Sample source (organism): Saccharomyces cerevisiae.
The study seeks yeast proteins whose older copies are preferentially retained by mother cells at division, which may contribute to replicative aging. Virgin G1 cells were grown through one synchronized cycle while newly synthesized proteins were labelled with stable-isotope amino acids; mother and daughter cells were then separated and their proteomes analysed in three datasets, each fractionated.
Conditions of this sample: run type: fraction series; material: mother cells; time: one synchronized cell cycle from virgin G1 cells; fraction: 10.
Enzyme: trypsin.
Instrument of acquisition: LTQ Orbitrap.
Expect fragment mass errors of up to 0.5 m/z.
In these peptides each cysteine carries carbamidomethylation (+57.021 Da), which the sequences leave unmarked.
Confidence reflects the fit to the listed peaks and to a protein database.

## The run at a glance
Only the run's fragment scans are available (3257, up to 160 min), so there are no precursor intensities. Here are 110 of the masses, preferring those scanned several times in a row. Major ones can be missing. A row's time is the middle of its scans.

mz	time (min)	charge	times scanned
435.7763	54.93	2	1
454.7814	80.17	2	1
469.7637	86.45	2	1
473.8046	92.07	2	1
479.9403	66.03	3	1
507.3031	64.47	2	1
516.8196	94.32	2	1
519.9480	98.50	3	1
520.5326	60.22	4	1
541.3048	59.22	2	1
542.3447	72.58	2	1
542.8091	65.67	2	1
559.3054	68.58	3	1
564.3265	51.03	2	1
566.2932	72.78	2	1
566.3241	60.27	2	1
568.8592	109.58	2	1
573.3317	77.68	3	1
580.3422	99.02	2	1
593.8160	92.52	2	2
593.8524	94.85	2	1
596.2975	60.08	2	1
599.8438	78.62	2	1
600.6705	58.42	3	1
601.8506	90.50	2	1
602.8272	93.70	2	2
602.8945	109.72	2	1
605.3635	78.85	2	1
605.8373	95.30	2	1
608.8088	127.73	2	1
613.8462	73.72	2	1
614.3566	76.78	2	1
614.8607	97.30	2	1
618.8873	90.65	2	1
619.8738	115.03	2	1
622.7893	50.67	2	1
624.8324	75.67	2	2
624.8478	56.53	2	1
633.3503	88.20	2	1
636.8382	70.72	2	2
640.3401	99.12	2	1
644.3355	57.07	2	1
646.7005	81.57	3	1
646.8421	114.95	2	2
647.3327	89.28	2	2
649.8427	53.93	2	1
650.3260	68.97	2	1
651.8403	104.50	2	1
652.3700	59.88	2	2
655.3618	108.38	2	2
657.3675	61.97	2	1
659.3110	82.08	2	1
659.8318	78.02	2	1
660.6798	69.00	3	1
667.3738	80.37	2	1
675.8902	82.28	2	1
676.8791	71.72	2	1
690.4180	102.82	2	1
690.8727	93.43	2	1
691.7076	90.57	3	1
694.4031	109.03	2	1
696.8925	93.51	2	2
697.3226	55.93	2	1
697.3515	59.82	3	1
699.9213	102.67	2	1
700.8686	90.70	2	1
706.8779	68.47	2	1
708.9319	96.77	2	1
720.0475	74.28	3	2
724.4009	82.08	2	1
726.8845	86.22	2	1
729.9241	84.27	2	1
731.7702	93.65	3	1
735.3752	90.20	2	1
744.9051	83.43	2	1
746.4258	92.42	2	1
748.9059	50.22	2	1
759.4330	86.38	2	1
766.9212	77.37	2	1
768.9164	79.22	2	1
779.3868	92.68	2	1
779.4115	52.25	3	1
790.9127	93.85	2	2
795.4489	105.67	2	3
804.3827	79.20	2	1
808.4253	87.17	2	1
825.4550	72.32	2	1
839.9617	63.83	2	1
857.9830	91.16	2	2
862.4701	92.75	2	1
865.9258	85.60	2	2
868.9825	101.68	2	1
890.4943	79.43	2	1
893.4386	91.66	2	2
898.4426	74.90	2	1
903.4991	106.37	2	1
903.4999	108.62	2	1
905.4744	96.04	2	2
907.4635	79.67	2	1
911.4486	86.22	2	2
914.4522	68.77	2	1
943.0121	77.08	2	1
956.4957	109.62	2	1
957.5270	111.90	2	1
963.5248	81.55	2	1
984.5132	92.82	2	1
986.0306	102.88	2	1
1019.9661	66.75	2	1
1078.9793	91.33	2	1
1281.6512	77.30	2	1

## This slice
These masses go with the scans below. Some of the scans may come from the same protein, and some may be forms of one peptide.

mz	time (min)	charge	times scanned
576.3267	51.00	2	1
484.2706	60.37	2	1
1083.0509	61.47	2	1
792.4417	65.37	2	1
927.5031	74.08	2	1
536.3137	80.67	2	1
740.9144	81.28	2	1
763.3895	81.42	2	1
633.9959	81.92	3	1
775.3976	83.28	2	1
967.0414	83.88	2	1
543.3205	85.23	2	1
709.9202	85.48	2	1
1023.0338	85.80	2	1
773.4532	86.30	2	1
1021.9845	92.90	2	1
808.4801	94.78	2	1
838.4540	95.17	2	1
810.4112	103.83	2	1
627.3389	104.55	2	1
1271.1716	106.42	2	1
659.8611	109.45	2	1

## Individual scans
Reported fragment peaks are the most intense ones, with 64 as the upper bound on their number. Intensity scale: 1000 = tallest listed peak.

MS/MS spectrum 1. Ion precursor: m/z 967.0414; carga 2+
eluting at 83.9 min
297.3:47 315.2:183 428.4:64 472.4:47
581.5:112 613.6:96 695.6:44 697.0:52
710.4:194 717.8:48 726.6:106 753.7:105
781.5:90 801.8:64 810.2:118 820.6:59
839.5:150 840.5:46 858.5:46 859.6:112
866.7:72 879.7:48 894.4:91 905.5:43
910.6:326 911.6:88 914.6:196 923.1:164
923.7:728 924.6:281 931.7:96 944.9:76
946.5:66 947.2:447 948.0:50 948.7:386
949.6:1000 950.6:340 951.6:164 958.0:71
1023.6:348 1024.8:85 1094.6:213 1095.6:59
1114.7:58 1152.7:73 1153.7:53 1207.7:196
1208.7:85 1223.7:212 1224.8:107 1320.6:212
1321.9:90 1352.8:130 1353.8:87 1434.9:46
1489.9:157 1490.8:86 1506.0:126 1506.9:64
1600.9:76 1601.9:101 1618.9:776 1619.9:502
Hits:
1) SKVEHEAELALLNALPAK: almost certain
Protein: Nuclear GTP-binding protein NUG1 (NUG1, P40010)
Fragment ions:
m/z 315.2: y3 or b3
m/z 428.4: y4
m/z 581.5: b5
m/z 710.4: b6
m/z 726.6: y7
m/z 781.5: b7
m/z 810.2: y15++ or b15++
m/z 839.5: y8
m/z 840.5: y8 13C
m/z 858.5: b16++
m/z 859.6: y16++
m/z 910.6: y9
m/z 911.6: y9 13C
m/z 914.6: y17-H2O++
m/z 923.7: y17++
m/z 1023.6: y10
m/z 1024.8: y10 13C
m/z 1094.6: b10
m/z 1095.6: b10 13C
m/z 1152.7: y11
m/z 1153.7: y11 13C
m/z 1207.7: b11
m/z 1208.7: b11 13C
m/z 1223.7: y12
m/z 1224.8: y12 13C
m/z 1320.6: b12
m/z 1352.8: y13
m/z 1353.8: y13 13C
m/z 1434.9: b13
m/z 1489.9: y14
m/z 1490.8: y14 13C
m/z 1601.9: b15-NH3 or y15-NH3
m/z 1618.9: y15
m/z 1619.9: y15 13C

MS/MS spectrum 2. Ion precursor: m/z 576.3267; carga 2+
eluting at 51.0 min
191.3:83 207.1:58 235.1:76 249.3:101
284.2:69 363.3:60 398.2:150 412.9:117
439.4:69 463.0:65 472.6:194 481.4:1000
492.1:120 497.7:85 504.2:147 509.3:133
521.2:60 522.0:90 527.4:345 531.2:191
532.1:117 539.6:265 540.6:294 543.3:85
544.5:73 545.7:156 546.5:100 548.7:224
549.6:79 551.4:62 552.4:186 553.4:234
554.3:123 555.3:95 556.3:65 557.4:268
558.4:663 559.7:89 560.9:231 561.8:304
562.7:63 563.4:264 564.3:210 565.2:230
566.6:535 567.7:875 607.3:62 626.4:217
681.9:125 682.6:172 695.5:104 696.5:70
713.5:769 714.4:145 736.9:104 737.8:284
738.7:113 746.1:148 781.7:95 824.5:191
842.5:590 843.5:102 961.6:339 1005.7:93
Hits: not identified

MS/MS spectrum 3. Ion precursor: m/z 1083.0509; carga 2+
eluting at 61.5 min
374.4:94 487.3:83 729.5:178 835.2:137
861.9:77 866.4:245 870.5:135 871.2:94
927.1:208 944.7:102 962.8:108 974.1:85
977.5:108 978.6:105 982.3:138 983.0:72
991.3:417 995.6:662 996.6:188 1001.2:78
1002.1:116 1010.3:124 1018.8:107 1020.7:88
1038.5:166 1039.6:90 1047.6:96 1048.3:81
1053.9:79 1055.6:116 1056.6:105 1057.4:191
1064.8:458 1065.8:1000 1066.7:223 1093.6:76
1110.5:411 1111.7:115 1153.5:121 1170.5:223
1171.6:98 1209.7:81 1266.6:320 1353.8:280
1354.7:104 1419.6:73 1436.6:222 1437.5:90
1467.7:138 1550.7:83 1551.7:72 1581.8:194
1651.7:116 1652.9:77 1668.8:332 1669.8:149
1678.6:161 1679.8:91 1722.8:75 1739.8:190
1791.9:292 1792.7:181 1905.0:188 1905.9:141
Hits:
1) AIGALASNNSGVDEHNQILNK: almost certain
Protein: U3 small nucleolar RNA-associated protein 10 (UTP10, P42945)
Fragment ions:
m/z 374.4: y3
m/z 487.3: y4
m/z 729.5: y6
m/z 835.2: y15++
m/z 866.4: y7
m/z 870.5: y16++
m/z 927.1: y17++
m/z 977.5: y8-H2O
m/z 991.3: y19++
m/z 995.6: y8
m/z 996.6: y8 13C
m/z 1001.2: b20-H2O++
m/z 1038.5: b12-NH3
m/z 1039.6: b12-NH3 13C
m/z 1047.6: y20++
m/z 1055.6: b12
m/z 1093.6: y9-NH3
m/z 1110.5: y9
m/z 1111.7: y9 13C
m/z 1153.5: b13-NH3
m/z 1170.5: b13
m/z 1171.6: b13 13C
m/z 1209.7: y10
m/z 1266.6: y11
m/z 1353.8: y12
m/z 1354.7: y12 13C
m/z 1419.6: b15-NH3
m/z 1436.6: b15
m/z 1437.5: b15 13C
m/z 1467.7: y13
m/z 1550.7: b16
m/z 1551.7: b16 13C
m/z 1581.8: y14
m/z 1651.7: y15-NH3
m/z 1652.9: y15-NH3 13C
m/z 1668.8: y15
m/z 1669.8: y15 13C
m/z 1678.6: b17
m/z 1679.8: b17 13C
m/z 1722.8: y16-NH3
m/z 1739.8: y16
m/z 1791.9: b18
m/z 1792.7: b18 13C
m/z 1905.0: b19

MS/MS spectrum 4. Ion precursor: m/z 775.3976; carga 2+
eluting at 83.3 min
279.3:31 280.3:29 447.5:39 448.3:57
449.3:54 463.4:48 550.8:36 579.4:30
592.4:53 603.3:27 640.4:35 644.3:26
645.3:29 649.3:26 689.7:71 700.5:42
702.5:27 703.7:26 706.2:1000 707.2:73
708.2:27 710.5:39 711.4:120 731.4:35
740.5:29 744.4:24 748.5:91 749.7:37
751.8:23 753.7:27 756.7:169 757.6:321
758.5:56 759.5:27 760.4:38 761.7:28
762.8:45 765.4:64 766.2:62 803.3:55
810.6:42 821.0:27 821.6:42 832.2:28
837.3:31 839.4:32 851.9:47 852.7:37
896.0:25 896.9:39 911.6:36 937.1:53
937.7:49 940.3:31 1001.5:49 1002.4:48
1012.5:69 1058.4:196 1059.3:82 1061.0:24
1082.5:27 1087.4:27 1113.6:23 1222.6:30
Hits:
1) SFTTTTTVLENMAK[+6.0201]: more likely than not
Protein: GTPase-activating protein BEM2/IPL2 (BEM2, P39960), if the peptide is right
Fragment ions:
m/z 711.4: y6
m/z 740.5: b7
m/z 810.6: y7
m/z 839.4: b8
m/z 911.6: y8
m/z 1012.5: y9
m/z 1113.6: y10

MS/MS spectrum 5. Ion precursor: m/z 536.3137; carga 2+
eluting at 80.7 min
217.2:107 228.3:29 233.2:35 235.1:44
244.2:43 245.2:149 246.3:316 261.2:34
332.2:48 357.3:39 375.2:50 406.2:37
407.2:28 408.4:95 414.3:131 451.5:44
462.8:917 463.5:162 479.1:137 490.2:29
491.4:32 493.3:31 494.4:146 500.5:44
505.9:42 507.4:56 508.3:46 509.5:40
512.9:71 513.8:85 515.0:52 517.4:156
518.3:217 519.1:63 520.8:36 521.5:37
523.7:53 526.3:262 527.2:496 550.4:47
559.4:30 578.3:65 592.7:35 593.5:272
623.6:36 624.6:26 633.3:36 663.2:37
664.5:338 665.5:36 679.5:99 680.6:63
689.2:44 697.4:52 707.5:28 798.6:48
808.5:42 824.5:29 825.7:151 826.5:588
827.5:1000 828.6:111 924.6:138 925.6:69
Hits:
1) FPYAVLEVK[+6.0201]: almost certain
Protein: Vacuolar transporter chaperone complex subunit 4 (VTC4, P47075)
Fragment ions:
m/z 217.2: a2
m/z 245.2: b2
m/z 408.4: b3
m/z 414.3: y7++
m/z 462.8: y8++
m/z 479.1: b4
m/z 494.4: y4
m/z 527.2: parent-H2O++
m/z 578.3: b5
m/z 593.5: y5
m/z 664.5: y6
m/z 665.5: y6 13C
m/z 827.5: y7
m/z 828.6: y7 13C
m/z 924.6: y8
m/z 925.6: y8 13C

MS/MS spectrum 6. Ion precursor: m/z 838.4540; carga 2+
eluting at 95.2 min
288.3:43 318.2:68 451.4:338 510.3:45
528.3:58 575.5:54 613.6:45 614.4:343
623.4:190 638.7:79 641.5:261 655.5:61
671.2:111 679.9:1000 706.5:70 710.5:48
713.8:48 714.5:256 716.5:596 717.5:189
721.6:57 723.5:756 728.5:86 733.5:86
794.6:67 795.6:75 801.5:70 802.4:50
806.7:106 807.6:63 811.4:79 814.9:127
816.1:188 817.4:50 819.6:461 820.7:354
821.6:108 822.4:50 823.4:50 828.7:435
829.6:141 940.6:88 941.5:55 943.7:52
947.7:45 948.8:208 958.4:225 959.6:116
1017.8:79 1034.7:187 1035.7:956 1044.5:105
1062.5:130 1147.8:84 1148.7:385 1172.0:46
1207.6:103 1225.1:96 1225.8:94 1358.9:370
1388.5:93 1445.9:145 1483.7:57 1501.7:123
Hits:
1) TESPIISNTLYYIR[+6.0201]: highly likely
Protein: Cytochrome c oxidase assembly factor 1 (COA1, P40452)
Fragment ions:
m/z 318.2: b3
m/z 510.3: b5-H2O
m/z 528.3: b5
m/z 613.6: a6
m/z 623.4: b6-H2O
m/z 641.5: b6
m/z 671.2: y11-H2O++
m/z 679.9: y11++
m/z 710.5: b7-H2O
m/z 714.5: y12-H2O++
m/z 723.5: y12++
m/z 728.5: b7
m/z 733.5: y5
m/z 943.7: b9
m/z 948.8: y7
m/z 1035.7: y8
m/z 1148.7: y9
m/z 1358.9: y11
m/z 1445.9: y12

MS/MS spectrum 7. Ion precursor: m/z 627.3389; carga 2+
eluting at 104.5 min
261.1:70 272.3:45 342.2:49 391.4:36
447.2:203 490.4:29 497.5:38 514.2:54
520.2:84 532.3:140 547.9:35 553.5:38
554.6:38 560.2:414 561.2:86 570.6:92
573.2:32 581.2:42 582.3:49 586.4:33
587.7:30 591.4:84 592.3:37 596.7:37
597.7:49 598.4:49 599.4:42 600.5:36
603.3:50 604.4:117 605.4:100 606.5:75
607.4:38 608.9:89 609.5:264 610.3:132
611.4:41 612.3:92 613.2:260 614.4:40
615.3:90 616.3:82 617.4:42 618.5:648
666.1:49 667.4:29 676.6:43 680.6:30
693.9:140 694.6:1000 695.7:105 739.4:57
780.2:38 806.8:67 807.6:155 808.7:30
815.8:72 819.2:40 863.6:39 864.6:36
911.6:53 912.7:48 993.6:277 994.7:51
Hits:
1) MEWIPPFLSK[+6.0201]: about even
Protein: Pre-mRNA-splicing factor ATP-dependent RNA helicase PRP16 (PRP16, P15938), if the peptide is right
Fragment ions:
m/z 261.1: b2
m/z 447.2: b3
m/z 532.3: a4
m/z 560.2: b4
m/z 561.2: b4 13C
m/z 618.5: parent-H2O++
m/z 694.6: y6
m/z 695.7: y6 13C
m/z 807.6: y7
m/z 808.7: y7 13C
m/z 993.6: y8
m/z 994.7: y8 13C

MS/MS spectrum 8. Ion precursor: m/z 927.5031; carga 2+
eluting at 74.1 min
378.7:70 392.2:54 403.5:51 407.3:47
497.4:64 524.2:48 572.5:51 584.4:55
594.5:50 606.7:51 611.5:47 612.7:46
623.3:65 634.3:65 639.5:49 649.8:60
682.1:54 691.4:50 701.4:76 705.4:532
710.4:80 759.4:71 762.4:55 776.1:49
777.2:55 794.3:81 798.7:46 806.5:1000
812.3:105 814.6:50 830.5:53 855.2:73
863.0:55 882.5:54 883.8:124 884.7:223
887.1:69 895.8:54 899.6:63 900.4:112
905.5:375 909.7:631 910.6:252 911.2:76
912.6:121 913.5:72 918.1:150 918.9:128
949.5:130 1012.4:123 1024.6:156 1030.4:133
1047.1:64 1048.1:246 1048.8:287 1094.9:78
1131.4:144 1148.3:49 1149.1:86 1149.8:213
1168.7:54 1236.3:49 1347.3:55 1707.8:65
Hits:
1) VIVTSSTAALVTPTDMNK[+6.0201]: less likely
2) ISLLRTNTVESFVSMR picked at isotope +1: less likely
Protein: NADPH-dependent aldehyde reductase ARI1 (ARI1, P53111), if the peptide is right
Fragment ions, assuming the first:
m/z 634.3: y12++
m/z 759.4: b8
m/z 794.3: y7-H2O
m/z 812.3: y7
m/z 830.5: b9
m/z 1024.6: y9 or b11-H2O

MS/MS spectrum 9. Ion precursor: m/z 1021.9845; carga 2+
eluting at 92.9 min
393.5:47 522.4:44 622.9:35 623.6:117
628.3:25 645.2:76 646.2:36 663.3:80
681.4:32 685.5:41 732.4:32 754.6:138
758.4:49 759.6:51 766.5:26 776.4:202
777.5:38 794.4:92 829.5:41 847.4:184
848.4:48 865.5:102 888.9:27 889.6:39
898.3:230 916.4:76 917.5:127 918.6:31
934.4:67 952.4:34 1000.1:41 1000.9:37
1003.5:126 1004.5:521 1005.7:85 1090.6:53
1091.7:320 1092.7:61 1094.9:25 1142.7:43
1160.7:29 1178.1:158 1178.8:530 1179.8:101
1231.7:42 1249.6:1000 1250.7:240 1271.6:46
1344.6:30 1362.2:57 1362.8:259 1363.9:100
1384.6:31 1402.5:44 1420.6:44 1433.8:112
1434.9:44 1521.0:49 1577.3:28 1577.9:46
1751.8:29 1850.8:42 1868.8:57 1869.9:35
Hits:
1) TFGCGSAIASSSYMTELVR[+6.0201]: almost certain
Protein: Iron sulfur cluster assembly protein 2, mitochondrial (ISU2, Q12056)
Fragment ions:
m/z 393.5: y3
m/z 522.4: y4
m/z 623.6: y5
m/z 663.3: b7-H2O
m/z 681.4: b7
m/z 754.6: y6
m/z 766.5: a8
m/z 776.4: b8-H2O
m/z 777.5: b8-H2O 13C
m/z 794.4: b8
m/z 847.4: b9-H2O
m/z 848.4: b9-H2O 13C
m/z 865.5: b9
m/z 898.3: y17++
m/z 917.5: y7
m/z 918.6: y7 13C
m/z 934.4: b10-H2O
m/z 952.4: b10
m/z 1004.5: y8
m/z 1005.7: y8 13C
m/z 1091.7: y9
m/z 1092.7: y9 13C
m/z 1160.7: y10-H2O
m/z 1178.8: y10
m/z 1179.8: y10 13C
m/z 1231.7: y11-H2O
m/z 1249.6: y11
m/z 1250.7: y11 13C
m/z 1271.6: b13-H2O
m/z 1344.6: y12-H2O
m/z 1362.8: y12
m/z 1363.9: y12 13C
m/z 1402.5: b14-H2O
m/z 1420.6: b14
m/z 1433.8: y13
m/z 1434.9: y13 13C
m/z 1521.0: y14
m/z 1577.9: y15

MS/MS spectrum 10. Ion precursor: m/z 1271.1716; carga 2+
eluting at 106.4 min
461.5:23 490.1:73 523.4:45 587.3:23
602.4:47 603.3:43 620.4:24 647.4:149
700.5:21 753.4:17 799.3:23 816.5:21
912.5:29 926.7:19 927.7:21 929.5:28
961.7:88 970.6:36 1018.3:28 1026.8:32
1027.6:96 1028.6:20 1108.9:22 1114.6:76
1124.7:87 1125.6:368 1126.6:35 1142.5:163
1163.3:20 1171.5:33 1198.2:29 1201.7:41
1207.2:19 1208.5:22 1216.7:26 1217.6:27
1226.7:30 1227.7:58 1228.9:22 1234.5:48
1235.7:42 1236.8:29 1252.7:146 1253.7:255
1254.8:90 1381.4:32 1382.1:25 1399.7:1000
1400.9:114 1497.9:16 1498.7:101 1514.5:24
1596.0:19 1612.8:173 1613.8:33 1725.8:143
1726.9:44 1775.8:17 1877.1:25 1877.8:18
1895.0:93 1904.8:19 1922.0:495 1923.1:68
Hits:
1) QACFLPVLNVPTSSGPLIGETNVK: almost certain
Protein: Putative oxidoreductase TDA3 (TDA3, P38758)
Fragment ions:
m/z 490.1: b4-NH3
m/z 602.4: b5-H2O
m/z 620.4: b5
m/z 647.4: y6
m/z 700.5: y14++
m/z 799.3: b7-NH3
m/z 816.5: b7
m/z 912.5: b8-NH3
m/z 929.5: b8
m/z 961.7: y19++
m/z 970.6: y9
m/z 1027.6: y10
m/z 1028.6: y10 13C
m/z 1124.7: b10-H2O
m/z 1125.6: b10-NH3
m/z 1126.6: b10-NH3 13C
m/z 1142.5: b10
m/z 1171.5: y22++
m/z 1201.7: y12
m/z 1399.7: y14
m/z 1400.9: y14 13C
m/z 1498.7: y15
m/z 1612.8: y16
m/z 1613.8: y16 13C
m/z 1725.8: y17
m/z 1726.9: y17 13C
m/z 1877.1: b18-H2O
m/z 1895.0: b18
m/z 1922.0: y19
m/z 1923.1: y19 13C

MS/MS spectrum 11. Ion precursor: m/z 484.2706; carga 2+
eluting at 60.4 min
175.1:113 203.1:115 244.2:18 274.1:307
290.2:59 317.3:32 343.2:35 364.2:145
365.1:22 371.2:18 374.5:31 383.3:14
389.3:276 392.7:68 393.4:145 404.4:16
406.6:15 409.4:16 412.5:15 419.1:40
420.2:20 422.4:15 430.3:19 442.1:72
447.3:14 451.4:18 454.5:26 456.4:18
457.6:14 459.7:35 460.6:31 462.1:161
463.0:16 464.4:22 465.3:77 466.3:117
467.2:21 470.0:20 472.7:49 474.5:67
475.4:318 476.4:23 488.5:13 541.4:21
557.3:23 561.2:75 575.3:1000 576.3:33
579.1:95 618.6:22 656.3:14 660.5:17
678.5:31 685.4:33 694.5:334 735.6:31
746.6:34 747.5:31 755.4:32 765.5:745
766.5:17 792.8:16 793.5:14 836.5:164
Hits:
1) MAALSVVDR[+6.0201]: highly likely
Protein: [NU+] prion formation protein 1 (NEW1, Q08972)
Fragment ions:
m/z 175.1: a2
m/z 203.1: b2
m/z 274.1: b3
m/z 475.4: parent-H2O++
m/z 694.5: y6
m/z 765.5: y7
m/z 766.5: y7 13C
m/z 836.5: y8

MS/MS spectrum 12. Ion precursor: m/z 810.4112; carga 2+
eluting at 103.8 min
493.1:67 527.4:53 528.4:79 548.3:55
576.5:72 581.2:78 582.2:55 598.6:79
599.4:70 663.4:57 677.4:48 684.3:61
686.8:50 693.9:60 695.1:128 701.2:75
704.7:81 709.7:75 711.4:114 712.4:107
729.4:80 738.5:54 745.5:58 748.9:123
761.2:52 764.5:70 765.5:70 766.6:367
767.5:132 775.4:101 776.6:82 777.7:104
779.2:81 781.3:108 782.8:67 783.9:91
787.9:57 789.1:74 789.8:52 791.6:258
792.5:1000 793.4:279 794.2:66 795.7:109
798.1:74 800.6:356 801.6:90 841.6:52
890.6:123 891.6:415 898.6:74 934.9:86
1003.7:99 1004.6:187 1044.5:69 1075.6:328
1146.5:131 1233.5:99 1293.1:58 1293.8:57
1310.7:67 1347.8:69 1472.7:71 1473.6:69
Hits:
1) SNANSAAIWEFLYK[+6.0201]: almost certain
Protein: AP-2 complex subunit mu (APM4, Q99186)
Fragment ions:
m/z 527.4: b6-H2O
m/z 576.5: y4
m/z 711.4: b8-H2O
m/z 729.4: b8
m/z 891.6: y6
m/z 1004.6: y7
m/z 1044.5: b10
m/z 1075.6: y8
m/z 1146.5: y9
m/z 1233.5: y10
m/z 1347.8: y11

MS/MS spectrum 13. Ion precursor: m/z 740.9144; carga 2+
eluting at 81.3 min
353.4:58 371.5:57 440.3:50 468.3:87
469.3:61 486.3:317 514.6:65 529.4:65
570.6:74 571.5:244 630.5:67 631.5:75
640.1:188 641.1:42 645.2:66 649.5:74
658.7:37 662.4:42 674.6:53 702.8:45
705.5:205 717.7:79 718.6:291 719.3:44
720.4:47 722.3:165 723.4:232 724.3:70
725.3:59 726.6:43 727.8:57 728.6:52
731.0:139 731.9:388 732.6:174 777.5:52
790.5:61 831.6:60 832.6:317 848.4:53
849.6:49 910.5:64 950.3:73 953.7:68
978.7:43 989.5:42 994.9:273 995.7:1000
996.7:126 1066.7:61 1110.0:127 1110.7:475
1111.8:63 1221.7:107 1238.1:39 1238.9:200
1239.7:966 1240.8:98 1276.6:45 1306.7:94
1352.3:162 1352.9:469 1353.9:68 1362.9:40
Hits:
1) ELQDGQFKFKIK: less likely
Protein: Histone-lysine N-methyltransferase, H3 lysine-4 specific (SET1, P38827), if the peptide is right
Fragment ions:
m/z 353.4: b3-H2O
m/z 468.3: b4-H2O
m/z 486.3: b4
m/z 731.9: parent-H2O++
m/z 790.5: a7
m/z 978.7: y8-NH3
m/z 995.7: y8
m/z 996.7: y8 13C
m/z 1110.7: y9
m/z 1111.8: y9 13C
m/z 1221.7: b10
m/z 1238.9: y10

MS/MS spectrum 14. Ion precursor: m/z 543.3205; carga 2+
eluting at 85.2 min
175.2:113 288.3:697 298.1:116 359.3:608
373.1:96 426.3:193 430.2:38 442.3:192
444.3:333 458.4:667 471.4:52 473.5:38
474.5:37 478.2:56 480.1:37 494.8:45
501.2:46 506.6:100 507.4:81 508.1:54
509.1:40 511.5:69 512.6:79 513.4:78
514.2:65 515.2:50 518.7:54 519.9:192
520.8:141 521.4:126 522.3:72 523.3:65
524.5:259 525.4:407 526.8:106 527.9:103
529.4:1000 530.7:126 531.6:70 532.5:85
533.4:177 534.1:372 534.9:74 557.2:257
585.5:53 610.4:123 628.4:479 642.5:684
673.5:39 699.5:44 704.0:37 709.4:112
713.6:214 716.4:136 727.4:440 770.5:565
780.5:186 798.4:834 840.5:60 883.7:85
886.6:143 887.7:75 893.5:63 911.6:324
Hits:
1) DSLGALAVAIR: almost certain
Protein: [NU+] prion formation protein 1 (NEW1, Q08972)
Fragment ions:
m/z 175.2: y1
m/z 288.3: y2
m/z 298.1: b3-H2O
m/z 359.3: y3
m/z 373.1: b4
m/z 426.3: b5-H2O
m/z 442.3: y9++
m/z 444.3: b5
m/z 458.4: y4
m/z 511.5: y5-H2O
m/z 529.4: y5
m/z 534.1: parent-H2O++
m/z 557.2: b6
m/z 610.4: b7-H2O
m/z 628.4: b7
m/z 642.5: y6
m/z 699.5: a8
m/z 709.4: b8-H2O
m/z 713.6: y7
m/z 727.4: b8
m/z 770.5: y8
m/z 780.5: b9-H2O
m/z 798.4: b9
m/z 883.7: y9
m/z 893.5: b10-H2O
m/z 911.6: b10

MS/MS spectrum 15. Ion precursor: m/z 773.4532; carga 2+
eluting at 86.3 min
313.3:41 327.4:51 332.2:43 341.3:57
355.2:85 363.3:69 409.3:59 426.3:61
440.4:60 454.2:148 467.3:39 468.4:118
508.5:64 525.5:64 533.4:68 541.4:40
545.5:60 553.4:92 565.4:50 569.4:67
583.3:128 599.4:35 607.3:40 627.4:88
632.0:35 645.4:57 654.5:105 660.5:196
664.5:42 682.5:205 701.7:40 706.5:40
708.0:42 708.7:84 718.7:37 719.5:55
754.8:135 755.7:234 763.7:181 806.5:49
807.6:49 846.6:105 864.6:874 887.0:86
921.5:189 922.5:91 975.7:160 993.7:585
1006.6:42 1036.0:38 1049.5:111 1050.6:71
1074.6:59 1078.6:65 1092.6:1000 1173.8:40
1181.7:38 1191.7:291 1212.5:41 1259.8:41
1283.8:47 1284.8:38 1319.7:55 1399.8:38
Hits:
1) LLGAVVEPLADIAHK: almost certain
Protein: Acetyl-CoA carboxylase (ACC1, Q00955)
Fragment ions:
m/z 327.4: a4
m/z 355.2: y3 or b4
m/z 426.3: a5
m/z 454.2: b5
m/z 468.4: y4
m/z 525.5: a6
m/z 553.4: b6
m/z 565.4: y5-H2O
m/z 583.3: y5
m/z 654.5: y6
m/z 660.5: y13++
m/z 664.5: b7-H2O
m/z 682.5: b7
m/z 846.6: y8-H2O
m/z 864.6: y8
m/z 975.7: y9-H2O
m/z 993.7: y9
m/z 1074.6: y10-H2O
m/z 1078.6: b11
m/z 1092.6: y10
m/z 1191.7: y11 or b12
m/z 1319.7: y13
m/z 1399.8: b14

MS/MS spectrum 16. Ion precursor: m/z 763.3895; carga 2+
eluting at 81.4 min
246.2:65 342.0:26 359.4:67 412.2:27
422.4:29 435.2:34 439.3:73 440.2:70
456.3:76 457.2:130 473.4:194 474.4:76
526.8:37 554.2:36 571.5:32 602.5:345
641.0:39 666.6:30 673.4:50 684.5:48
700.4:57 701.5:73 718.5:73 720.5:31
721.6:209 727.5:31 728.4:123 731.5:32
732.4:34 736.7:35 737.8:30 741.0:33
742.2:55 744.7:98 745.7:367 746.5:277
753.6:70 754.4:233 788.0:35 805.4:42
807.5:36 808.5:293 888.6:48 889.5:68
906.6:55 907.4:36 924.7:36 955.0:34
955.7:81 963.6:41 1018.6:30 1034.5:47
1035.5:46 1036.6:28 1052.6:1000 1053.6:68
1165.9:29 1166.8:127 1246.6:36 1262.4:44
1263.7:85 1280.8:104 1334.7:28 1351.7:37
Hits:
1) TGSNNPFSLENIAR[+6.0201]: almost certain
Protein: Clathrin coat assembly protein AP180B (YAP1802, P53309)
Fragment ions:
m/z 246.2: b3
m/z 456.3: b5-H2O
m/z 457.2: b5-NH3
m/z 474.4: b5
m/z 571.5: b6
m/z 641.0: y11++
m/z 684.5: y12++
m/z 700.4: b7-H2O
m/z 701.5: b7-NH3
m/z 718.5: b7
m/z 721.6: y6
m/z 754.4: parent-H2O++
m/z 805.4: b8
m/z 808.5: y7
m/z 955.7: y8
m/z 1052.6: y9
m/z 1053.6: y9 13C
m/z 1166.8: y10
m/z 1280.8: y11

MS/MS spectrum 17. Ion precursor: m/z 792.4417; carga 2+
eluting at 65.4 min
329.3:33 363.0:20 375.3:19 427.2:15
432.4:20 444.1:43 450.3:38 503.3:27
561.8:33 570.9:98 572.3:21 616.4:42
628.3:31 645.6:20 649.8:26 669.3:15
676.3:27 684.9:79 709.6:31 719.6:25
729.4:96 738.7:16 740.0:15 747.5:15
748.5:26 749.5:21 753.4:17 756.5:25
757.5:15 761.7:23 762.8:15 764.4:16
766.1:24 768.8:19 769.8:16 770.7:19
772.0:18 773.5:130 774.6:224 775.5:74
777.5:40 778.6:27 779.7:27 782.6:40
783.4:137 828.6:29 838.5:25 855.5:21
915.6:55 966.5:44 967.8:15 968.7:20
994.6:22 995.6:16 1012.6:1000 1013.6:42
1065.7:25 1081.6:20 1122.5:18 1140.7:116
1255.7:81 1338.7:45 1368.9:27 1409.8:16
Hits:
1) SQLDKPSVLLQEAR: almost certain
Protein: Proline-rich protein LAS17 (LAS17, Q12446)
Fragment ions:
m/z 329.3: b3
m/z 375.3: y3
m/z 444.1: b4
m/z 503.3: y4
m/z 570.9: y10++
m/z 572.3: b5
m/z 616.4: y5
m/z 628.3: y11++
m/z 684.9: y12++
m/z 729.4: y6
m/z 756.5: b7
m/z 757.5: b7 13C
m/z 783.4: parent-H2O++
m/z 828.6: y7
m/z 838.5: b8-NH3
m/z 855.5: b8
m/z 915.6: y8
m/z 968.7: b9
m/z 994.6: y9-H2O
m/z 1012.6: y9
m/z 1013.6: y9 13C
m/z 1140.7: y10
m/z 1255.7: y11
m/z 1338.7: b12
m/z 1368.9: y12

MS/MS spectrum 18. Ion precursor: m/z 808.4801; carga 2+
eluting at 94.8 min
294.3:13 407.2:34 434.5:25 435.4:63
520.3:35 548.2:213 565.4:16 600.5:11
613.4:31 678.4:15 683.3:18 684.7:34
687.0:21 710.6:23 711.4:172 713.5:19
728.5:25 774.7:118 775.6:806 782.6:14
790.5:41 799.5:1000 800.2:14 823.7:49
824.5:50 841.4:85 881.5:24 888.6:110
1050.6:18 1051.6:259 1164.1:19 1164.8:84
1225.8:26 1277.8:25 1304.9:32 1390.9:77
Hits:
1) QPIIIYIPPTGELR[+6.0201]: almost certain
Protein: Acetyl-CoA carboxylase (ACC1, Q00955)
Fragment ions:
m/z 294.3: y2
m/z 434.5: b4-H2O
m/z 435.4: b4-NH3
m/z 565.4: b5
m/z 678.4: y6
m/z 687.0: y12-H2O++
m/z 710.6: b6-H2O
m/z 711.4: b6-NH3
m/z 728.5: b6
m/z 775.6: y7
m/z 799.5: parent-H2O++
m/z 823.7: b7-H2O
m/z 824.5: b7-NH3
m/z 841.4: b7
m/z 888.6: y8
m/z 1051.6: y9
m/z 1164.8: y10
m/z 1277.8: y11
m/z 1304.9: b12-H2O
m/z 1390.9: y12

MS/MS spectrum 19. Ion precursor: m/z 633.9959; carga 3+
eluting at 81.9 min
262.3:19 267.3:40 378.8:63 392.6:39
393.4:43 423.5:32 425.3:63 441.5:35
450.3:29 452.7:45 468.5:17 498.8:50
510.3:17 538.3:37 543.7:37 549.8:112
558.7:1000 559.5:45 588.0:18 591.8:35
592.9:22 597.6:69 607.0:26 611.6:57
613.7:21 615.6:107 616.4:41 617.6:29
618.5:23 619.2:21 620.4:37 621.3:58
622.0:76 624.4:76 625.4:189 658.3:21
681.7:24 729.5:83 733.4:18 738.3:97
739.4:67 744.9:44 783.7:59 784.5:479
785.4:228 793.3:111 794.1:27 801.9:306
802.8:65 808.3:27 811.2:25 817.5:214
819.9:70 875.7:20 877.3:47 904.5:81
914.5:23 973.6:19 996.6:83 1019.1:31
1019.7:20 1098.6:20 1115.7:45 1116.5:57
Hits:
1) FLR[+6.0201]PTYPDLCSIYDK[+6.0201]: more likely than not
Protein: 26S proteasome regulatory subunit RPN1 (RPN1, P38764), if the peptide is right
Fragment ions:
m/z 423.5: b3
m/z 441.5: b7++
m/z 452.7: y7++
m/z 549.8: y9-H2O++
m/z 558.7: y9++
m/z 784.5: b6
m/z 785.4: b6 13C
m/z 904.5: y7
m/z 996.6: b8
m/z 1098.6: y9-H2O

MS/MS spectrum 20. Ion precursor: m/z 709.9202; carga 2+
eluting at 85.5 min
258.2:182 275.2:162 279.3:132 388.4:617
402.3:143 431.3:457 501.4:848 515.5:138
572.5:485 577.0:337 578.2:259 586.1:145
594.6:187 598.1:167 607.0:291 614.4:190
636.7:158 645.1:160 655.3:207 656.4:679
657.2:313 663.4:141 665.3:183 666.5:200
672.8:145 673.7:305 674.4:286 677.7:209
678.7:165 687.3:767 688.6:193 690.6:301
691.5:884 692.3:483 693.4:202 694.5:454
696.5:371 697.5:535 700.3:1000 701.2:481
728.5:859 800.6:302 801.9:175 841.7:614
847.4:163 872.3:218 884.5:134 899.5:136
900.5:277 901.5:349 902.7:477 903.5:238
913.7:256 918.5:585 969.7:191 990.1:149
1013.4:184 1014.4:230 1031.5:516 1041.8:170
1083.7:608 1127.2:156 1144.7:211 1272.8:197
Hits:
1) FTEQLIDLALKK: highly likely
Protein: rDNA transcriptional regulator POL5 (POL5, P39985)
Fragment ions:
m/z 258.2: y2-NH3
m/z 275.2: y2
m/z 388.4: y3
m/z 572.5: y5
m/z 586.1: y10++
m/z 687.3: y6
m/z 800.6: y7
m/z 847.4: b7
m/z 913.7: y8
m/z 1031.5: b9
m/z 1041.8: y9
m/z 1144.7: b10
m/z 1272.8: b11

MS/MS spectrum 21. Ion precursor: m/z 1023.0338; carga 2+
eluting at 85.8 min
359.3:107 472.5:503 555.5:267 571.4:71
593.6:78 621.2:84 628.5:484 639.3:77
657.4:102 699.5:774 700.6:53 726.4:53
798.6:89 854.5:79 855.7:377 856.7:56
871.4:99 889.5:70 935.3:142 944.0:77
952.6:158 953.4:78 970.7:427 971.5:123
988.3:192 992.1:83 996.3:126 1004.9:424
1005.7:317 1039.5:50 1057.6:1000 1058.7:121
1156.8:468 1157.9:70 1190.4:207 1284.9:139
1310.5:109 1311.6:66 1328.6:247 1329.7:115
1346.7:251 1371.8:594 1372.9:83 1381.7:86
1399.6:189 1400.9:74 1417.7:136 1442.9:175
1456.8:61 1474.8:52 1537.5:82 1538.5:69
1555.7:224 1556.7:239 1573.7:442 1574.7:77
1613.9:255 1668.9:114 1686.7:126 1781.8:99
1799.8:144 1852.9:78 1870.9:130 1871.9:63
Hits:
1) GTTTAGNASQVSDGVAGVLLAR: almost certain
Protein: 3-ketoacyl-CoA thiolase, peroxisomal (POT1, P27796)
Fragment ions:
m/z 359.3: y3
m/z 472.5: y4
m/z 571.4: y5
m/z 628.5: y6
m/z 657.4: b8-NH3
m/z 699.5: y7
m/z 700.6: y7 13C
m/z 798.6: y8
m/z 855.7: y9
m/z 856.7: y9 13C
m/z 871.4: b10-H2O
m/z 889.5: b10
m/z 935.3: y20-H2O++
m/z 944.0: y20++
m/z 952.6: y10-H2O
m/z 953.4: y10-H2O 13C
m/z 970.7: y10
m/z 988.3: b11
m/z 1039.5: y11-H2O
m/z 1057.6: y11
m/z 1058.7: y11 13C
m/z 1156.8: y12
m/z 1157.9: y12 13C
m/z 1190.4: b13
m/z 1284.9: y13
m/z 1328.6: b15-H2O
m/z 1346.7: b15
m/z 1371.8: y14
m/z 1372.9: y14 13C
m/z 1399.6: b16-H2O
m/z 1417.7: b16
m/z 1442.9: y15
m/z 1456.8: b17-H2O
m/z 1474.8: b17
m/z 1555.7: b18-H2O
m/z 1556.7: b18-NH3 or y16
m/z 1573.7: b18
m/z 1574.7: b18 13C
m/z 1613.9: y17
m/z 1668.9: b19-H2O
m/z 1686.7: b19
m/z 1799.8: b20
m/z 1852.9: b21-H2O
m/z 1870.9: b21
m/z 1871.9: b21 13C

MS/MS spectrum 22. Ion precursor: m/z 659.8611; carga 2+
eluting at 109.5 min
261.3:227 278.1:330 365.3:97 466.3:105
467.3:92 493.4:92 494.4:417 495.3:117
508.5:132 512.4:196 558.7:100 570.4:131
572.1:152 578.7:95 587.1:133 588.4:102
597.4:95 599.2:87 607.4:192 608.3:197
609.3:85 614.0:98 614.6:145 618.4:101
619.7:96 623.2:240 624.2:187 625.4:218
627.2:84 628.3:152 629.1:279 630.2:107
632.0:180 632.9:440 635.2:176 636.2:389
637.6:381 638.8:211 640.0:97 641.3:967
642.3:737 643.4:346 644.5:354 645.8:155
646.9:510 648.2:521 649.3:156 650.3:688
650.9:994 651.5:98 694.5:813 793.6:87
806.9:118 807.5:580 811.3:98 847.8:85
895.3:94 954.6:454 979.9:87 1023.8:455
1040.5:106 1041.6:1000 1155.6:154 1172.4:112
Hits:
1) YNSFIWEILK[+6.0201]: almost certain
Protein: N-acetylglucosaminyl-phosphatidylinositol de-N-acetylase (GPI12, P23797)
Fragment ions:
m/z 278.1: b2
m/z 512.4: b4 or y8-H2O++
m/z 608.3: b5-NH3
m/z 609.3: b5-NH3 13C
m/z 625.4: b5
m/z 650.9: parent-H2O++
m/z 694.5: y5
m/z 807.5: y6
m/z 811.3: b6
m/z 954.6: y7
m/z 1041.6: y8
m/z 1155.6: y9

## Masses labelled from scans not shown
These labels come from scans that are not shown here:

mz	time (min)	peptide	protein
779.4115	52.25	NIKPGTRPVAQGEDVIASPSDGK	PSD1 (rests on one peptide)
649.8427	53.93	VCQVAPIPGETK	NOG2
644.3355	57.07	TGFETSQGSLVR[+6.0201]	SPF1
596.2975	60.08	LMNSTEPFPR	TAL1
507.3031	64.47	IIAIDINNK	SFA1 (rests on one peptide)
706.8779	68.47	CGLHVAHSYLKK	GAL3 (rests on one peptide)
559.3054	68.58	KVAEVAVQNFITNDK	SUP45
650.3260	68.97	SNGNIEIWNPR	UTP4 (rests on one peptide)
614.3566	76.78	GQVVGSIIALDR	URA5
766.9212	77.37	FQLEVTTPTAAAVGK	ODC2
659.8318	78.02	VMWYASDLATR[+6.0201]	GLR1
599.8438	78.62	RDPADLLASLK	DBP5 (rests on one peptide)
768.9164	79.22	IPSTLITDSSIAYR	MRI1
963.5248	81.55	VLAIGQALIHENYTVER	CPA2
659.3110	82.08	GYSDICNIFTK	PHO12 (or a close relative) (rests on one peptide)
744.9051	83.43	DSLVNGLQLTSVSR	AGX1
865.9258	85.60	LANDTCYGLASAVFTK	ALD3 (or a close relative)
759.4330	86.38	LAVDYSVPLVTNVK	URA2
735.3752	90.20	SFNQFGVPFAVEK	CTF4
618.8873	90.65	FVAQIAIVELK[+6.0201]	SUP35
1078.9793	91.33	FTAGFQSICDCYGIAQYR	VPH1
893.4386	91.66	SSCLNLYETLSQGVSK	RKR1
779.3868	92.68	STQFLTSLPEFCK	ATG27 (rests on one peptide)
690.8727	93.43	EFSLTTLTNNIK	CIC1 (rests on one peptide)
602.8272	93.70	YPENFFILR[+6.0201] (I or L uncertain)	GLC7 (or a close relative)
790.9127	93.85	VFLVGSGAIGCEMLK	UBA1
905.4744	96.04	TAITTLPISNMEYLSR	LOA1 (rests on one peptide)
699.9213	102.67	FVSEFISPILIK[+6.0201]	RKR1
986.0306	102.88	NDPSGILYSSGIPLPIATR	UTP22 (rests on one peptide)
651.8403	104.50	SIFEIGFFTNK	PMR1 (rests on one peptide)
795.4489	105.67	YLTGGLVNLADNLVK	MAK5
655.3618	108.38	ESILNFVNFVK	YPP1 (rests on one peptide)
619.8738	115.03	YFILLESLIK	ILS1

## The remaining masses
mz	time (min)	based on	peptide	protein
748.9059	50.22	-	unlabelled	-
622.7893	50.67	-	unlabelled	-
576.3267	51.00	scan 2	unlabelled	-
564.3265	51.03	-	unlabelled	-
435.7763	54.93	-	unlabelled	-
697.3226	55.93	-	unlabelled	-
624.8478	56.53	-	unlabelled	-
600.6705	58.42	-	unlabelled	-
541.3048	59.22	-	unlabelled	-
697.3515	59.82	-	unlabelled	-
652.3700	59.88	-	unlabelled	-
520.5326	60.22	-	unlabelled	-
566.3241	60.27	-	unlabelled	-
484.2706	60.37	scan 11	MAALSVVDR[+6.0201]	NEW1
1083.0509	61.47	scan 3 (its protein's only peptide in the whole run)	AIGALASNNSGVDEHNQILNK	UTP10 (rests on one peptide)
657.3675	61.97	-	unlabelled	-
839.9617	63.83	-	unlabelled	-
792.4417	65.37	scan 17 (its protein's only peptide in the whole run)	SQLDKPSVLLQEAR	LAS17 (rests on one peptide)
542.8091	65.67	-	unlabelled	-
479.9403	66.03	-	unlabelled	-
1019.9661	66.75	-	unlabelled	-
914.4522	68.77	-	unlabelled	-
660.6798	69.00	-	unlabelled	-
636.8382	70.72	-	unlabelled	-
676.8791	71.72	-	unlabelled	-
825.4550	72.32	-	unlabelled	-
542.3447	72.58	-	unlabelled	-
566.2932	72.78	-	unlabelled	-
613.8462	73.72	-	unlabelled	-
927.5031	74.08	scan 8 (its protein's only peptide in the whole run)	VIVTSSTAALVTPTDMNK[+6.0201] (only a guess)	ARI1, if the peptide is right (rests on one peptide)
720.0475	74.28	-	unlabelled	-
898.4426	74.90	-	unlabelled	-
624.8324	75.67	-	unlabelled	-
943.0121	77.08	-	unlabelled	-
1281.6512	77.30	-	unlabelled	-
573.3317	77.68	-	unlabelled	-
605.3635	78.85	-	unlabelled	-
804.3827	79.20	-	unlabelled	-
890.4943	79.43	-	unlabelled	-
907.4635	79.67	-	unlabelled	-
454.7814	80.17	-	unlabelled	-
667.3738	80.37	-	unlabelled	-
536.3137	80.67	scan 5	FPYAVLEVK[+6.0201]	VTC4
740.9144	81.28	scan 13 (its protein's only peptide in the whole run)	ELQDGQFKFKIK (only a guess)	SET1, if the peptide is right (rests on one peptide)
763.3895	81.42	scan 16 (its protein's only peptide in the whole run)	TGSNNPFSLENIAR[+6.0201]	YAP1802 (rests on one peptide)
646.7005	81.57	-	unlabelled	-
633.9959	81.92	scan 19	FLR[+6.0201]PTYPDLCSIYDK[+6.0201] (uncertain)	RPN1, if the peptide is right
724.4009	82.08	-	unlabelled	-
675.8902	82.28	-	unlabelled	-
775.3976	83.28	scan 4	SFTTTTTVLENMAK[+6.0201] (uncertain)	BEM2, if the peptide is right
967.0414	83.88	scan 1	SKVEHEAELALLNALPAK	NUG1
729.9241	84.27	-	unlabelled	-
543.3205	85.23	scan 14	DSLGALAVAIR	NEW1
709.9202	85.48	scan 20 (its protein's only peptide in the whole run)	FTEQLIDLALKK	POL5 (rests on one peptide)
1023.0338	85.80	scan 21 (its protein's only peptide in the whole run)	GTTTAGNASQVSDGVAGVLLAR	POT1 (rests on one peptide)
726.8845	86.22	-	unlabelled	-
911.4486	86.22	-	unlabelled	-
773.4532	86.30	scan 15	LLGAVVEPLADIAHK	ACC1
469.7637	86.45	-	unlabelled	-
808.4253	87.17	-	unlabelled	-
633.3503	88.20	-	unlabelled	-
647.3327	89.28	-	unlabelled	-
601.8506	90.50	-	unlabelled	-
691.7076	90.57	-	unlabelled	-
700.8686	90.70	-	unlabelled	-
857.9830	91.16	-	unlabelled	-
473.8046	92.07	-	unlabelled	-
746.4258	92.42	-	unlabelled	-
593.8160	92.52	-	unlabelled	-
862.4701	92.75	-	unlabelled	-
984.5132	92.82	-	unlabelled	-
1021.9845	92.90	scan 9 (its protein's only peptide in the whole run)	TFGCGSAIASSSYMTELVR[+6.0201]	ISU2 (rests on one peptide)
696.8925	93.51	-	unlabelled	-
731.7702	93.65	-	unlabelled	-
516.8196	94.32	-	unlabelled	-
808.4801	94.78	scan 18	QPIIIYIPPTGELR[+6.0201]	ACC1
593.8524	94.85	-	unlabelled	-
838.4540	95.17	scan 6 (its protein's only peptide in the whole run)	TESPIISNTLYYIR[+6.0201]	COA1 (rests on one peptide)
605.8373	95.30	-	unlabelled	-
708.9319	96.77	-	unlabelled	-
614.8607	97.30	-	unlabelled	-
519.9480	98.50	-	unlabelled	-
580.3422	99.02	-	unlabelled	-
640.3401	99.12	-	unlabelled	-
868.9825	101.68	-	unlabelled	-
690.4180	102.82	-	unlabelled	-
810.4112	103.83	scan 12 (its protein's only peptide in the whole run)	SNANSAAIWEFLYK[+6.0201]	APM4 (rests on one peptide)
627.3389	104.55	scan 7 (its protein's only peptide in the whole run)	MEWIPPFLSK[+6.0201] (only a guess)	PRP16, if the peptide is right (rests on one peptide)
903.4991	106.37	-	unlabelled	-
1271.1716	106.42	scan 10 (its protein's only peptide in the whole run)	QACFLPVLNVPTSSGPLIGETNVK	TDA3 (rests on one peptide)
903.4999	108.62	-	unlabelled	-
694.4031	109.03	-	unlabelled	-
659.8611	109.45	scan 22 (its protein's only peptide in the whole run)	YNSFIWEILK[+6.0201]	GPI12 (rests on one peptide)
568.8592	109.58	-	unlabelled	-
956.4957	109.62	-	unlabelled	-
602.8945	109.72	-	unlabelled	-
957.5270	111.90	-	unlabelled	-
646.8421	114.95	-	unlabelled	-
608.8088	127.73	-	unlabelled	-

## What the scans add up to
- Scans 11 and 14: 2 peptides of [NU+] prion formation protein 1 (NEW1, Q08972). These scans cover residues 285-293 and 1066-1076 of its 1196 residues.
- Scans 15 and 18: 2 peptides of Acetyl-CoA carboxylase (ACC1, Q00955). These scans cover residues 899-913 and 1983-1996 of its 2233 residues.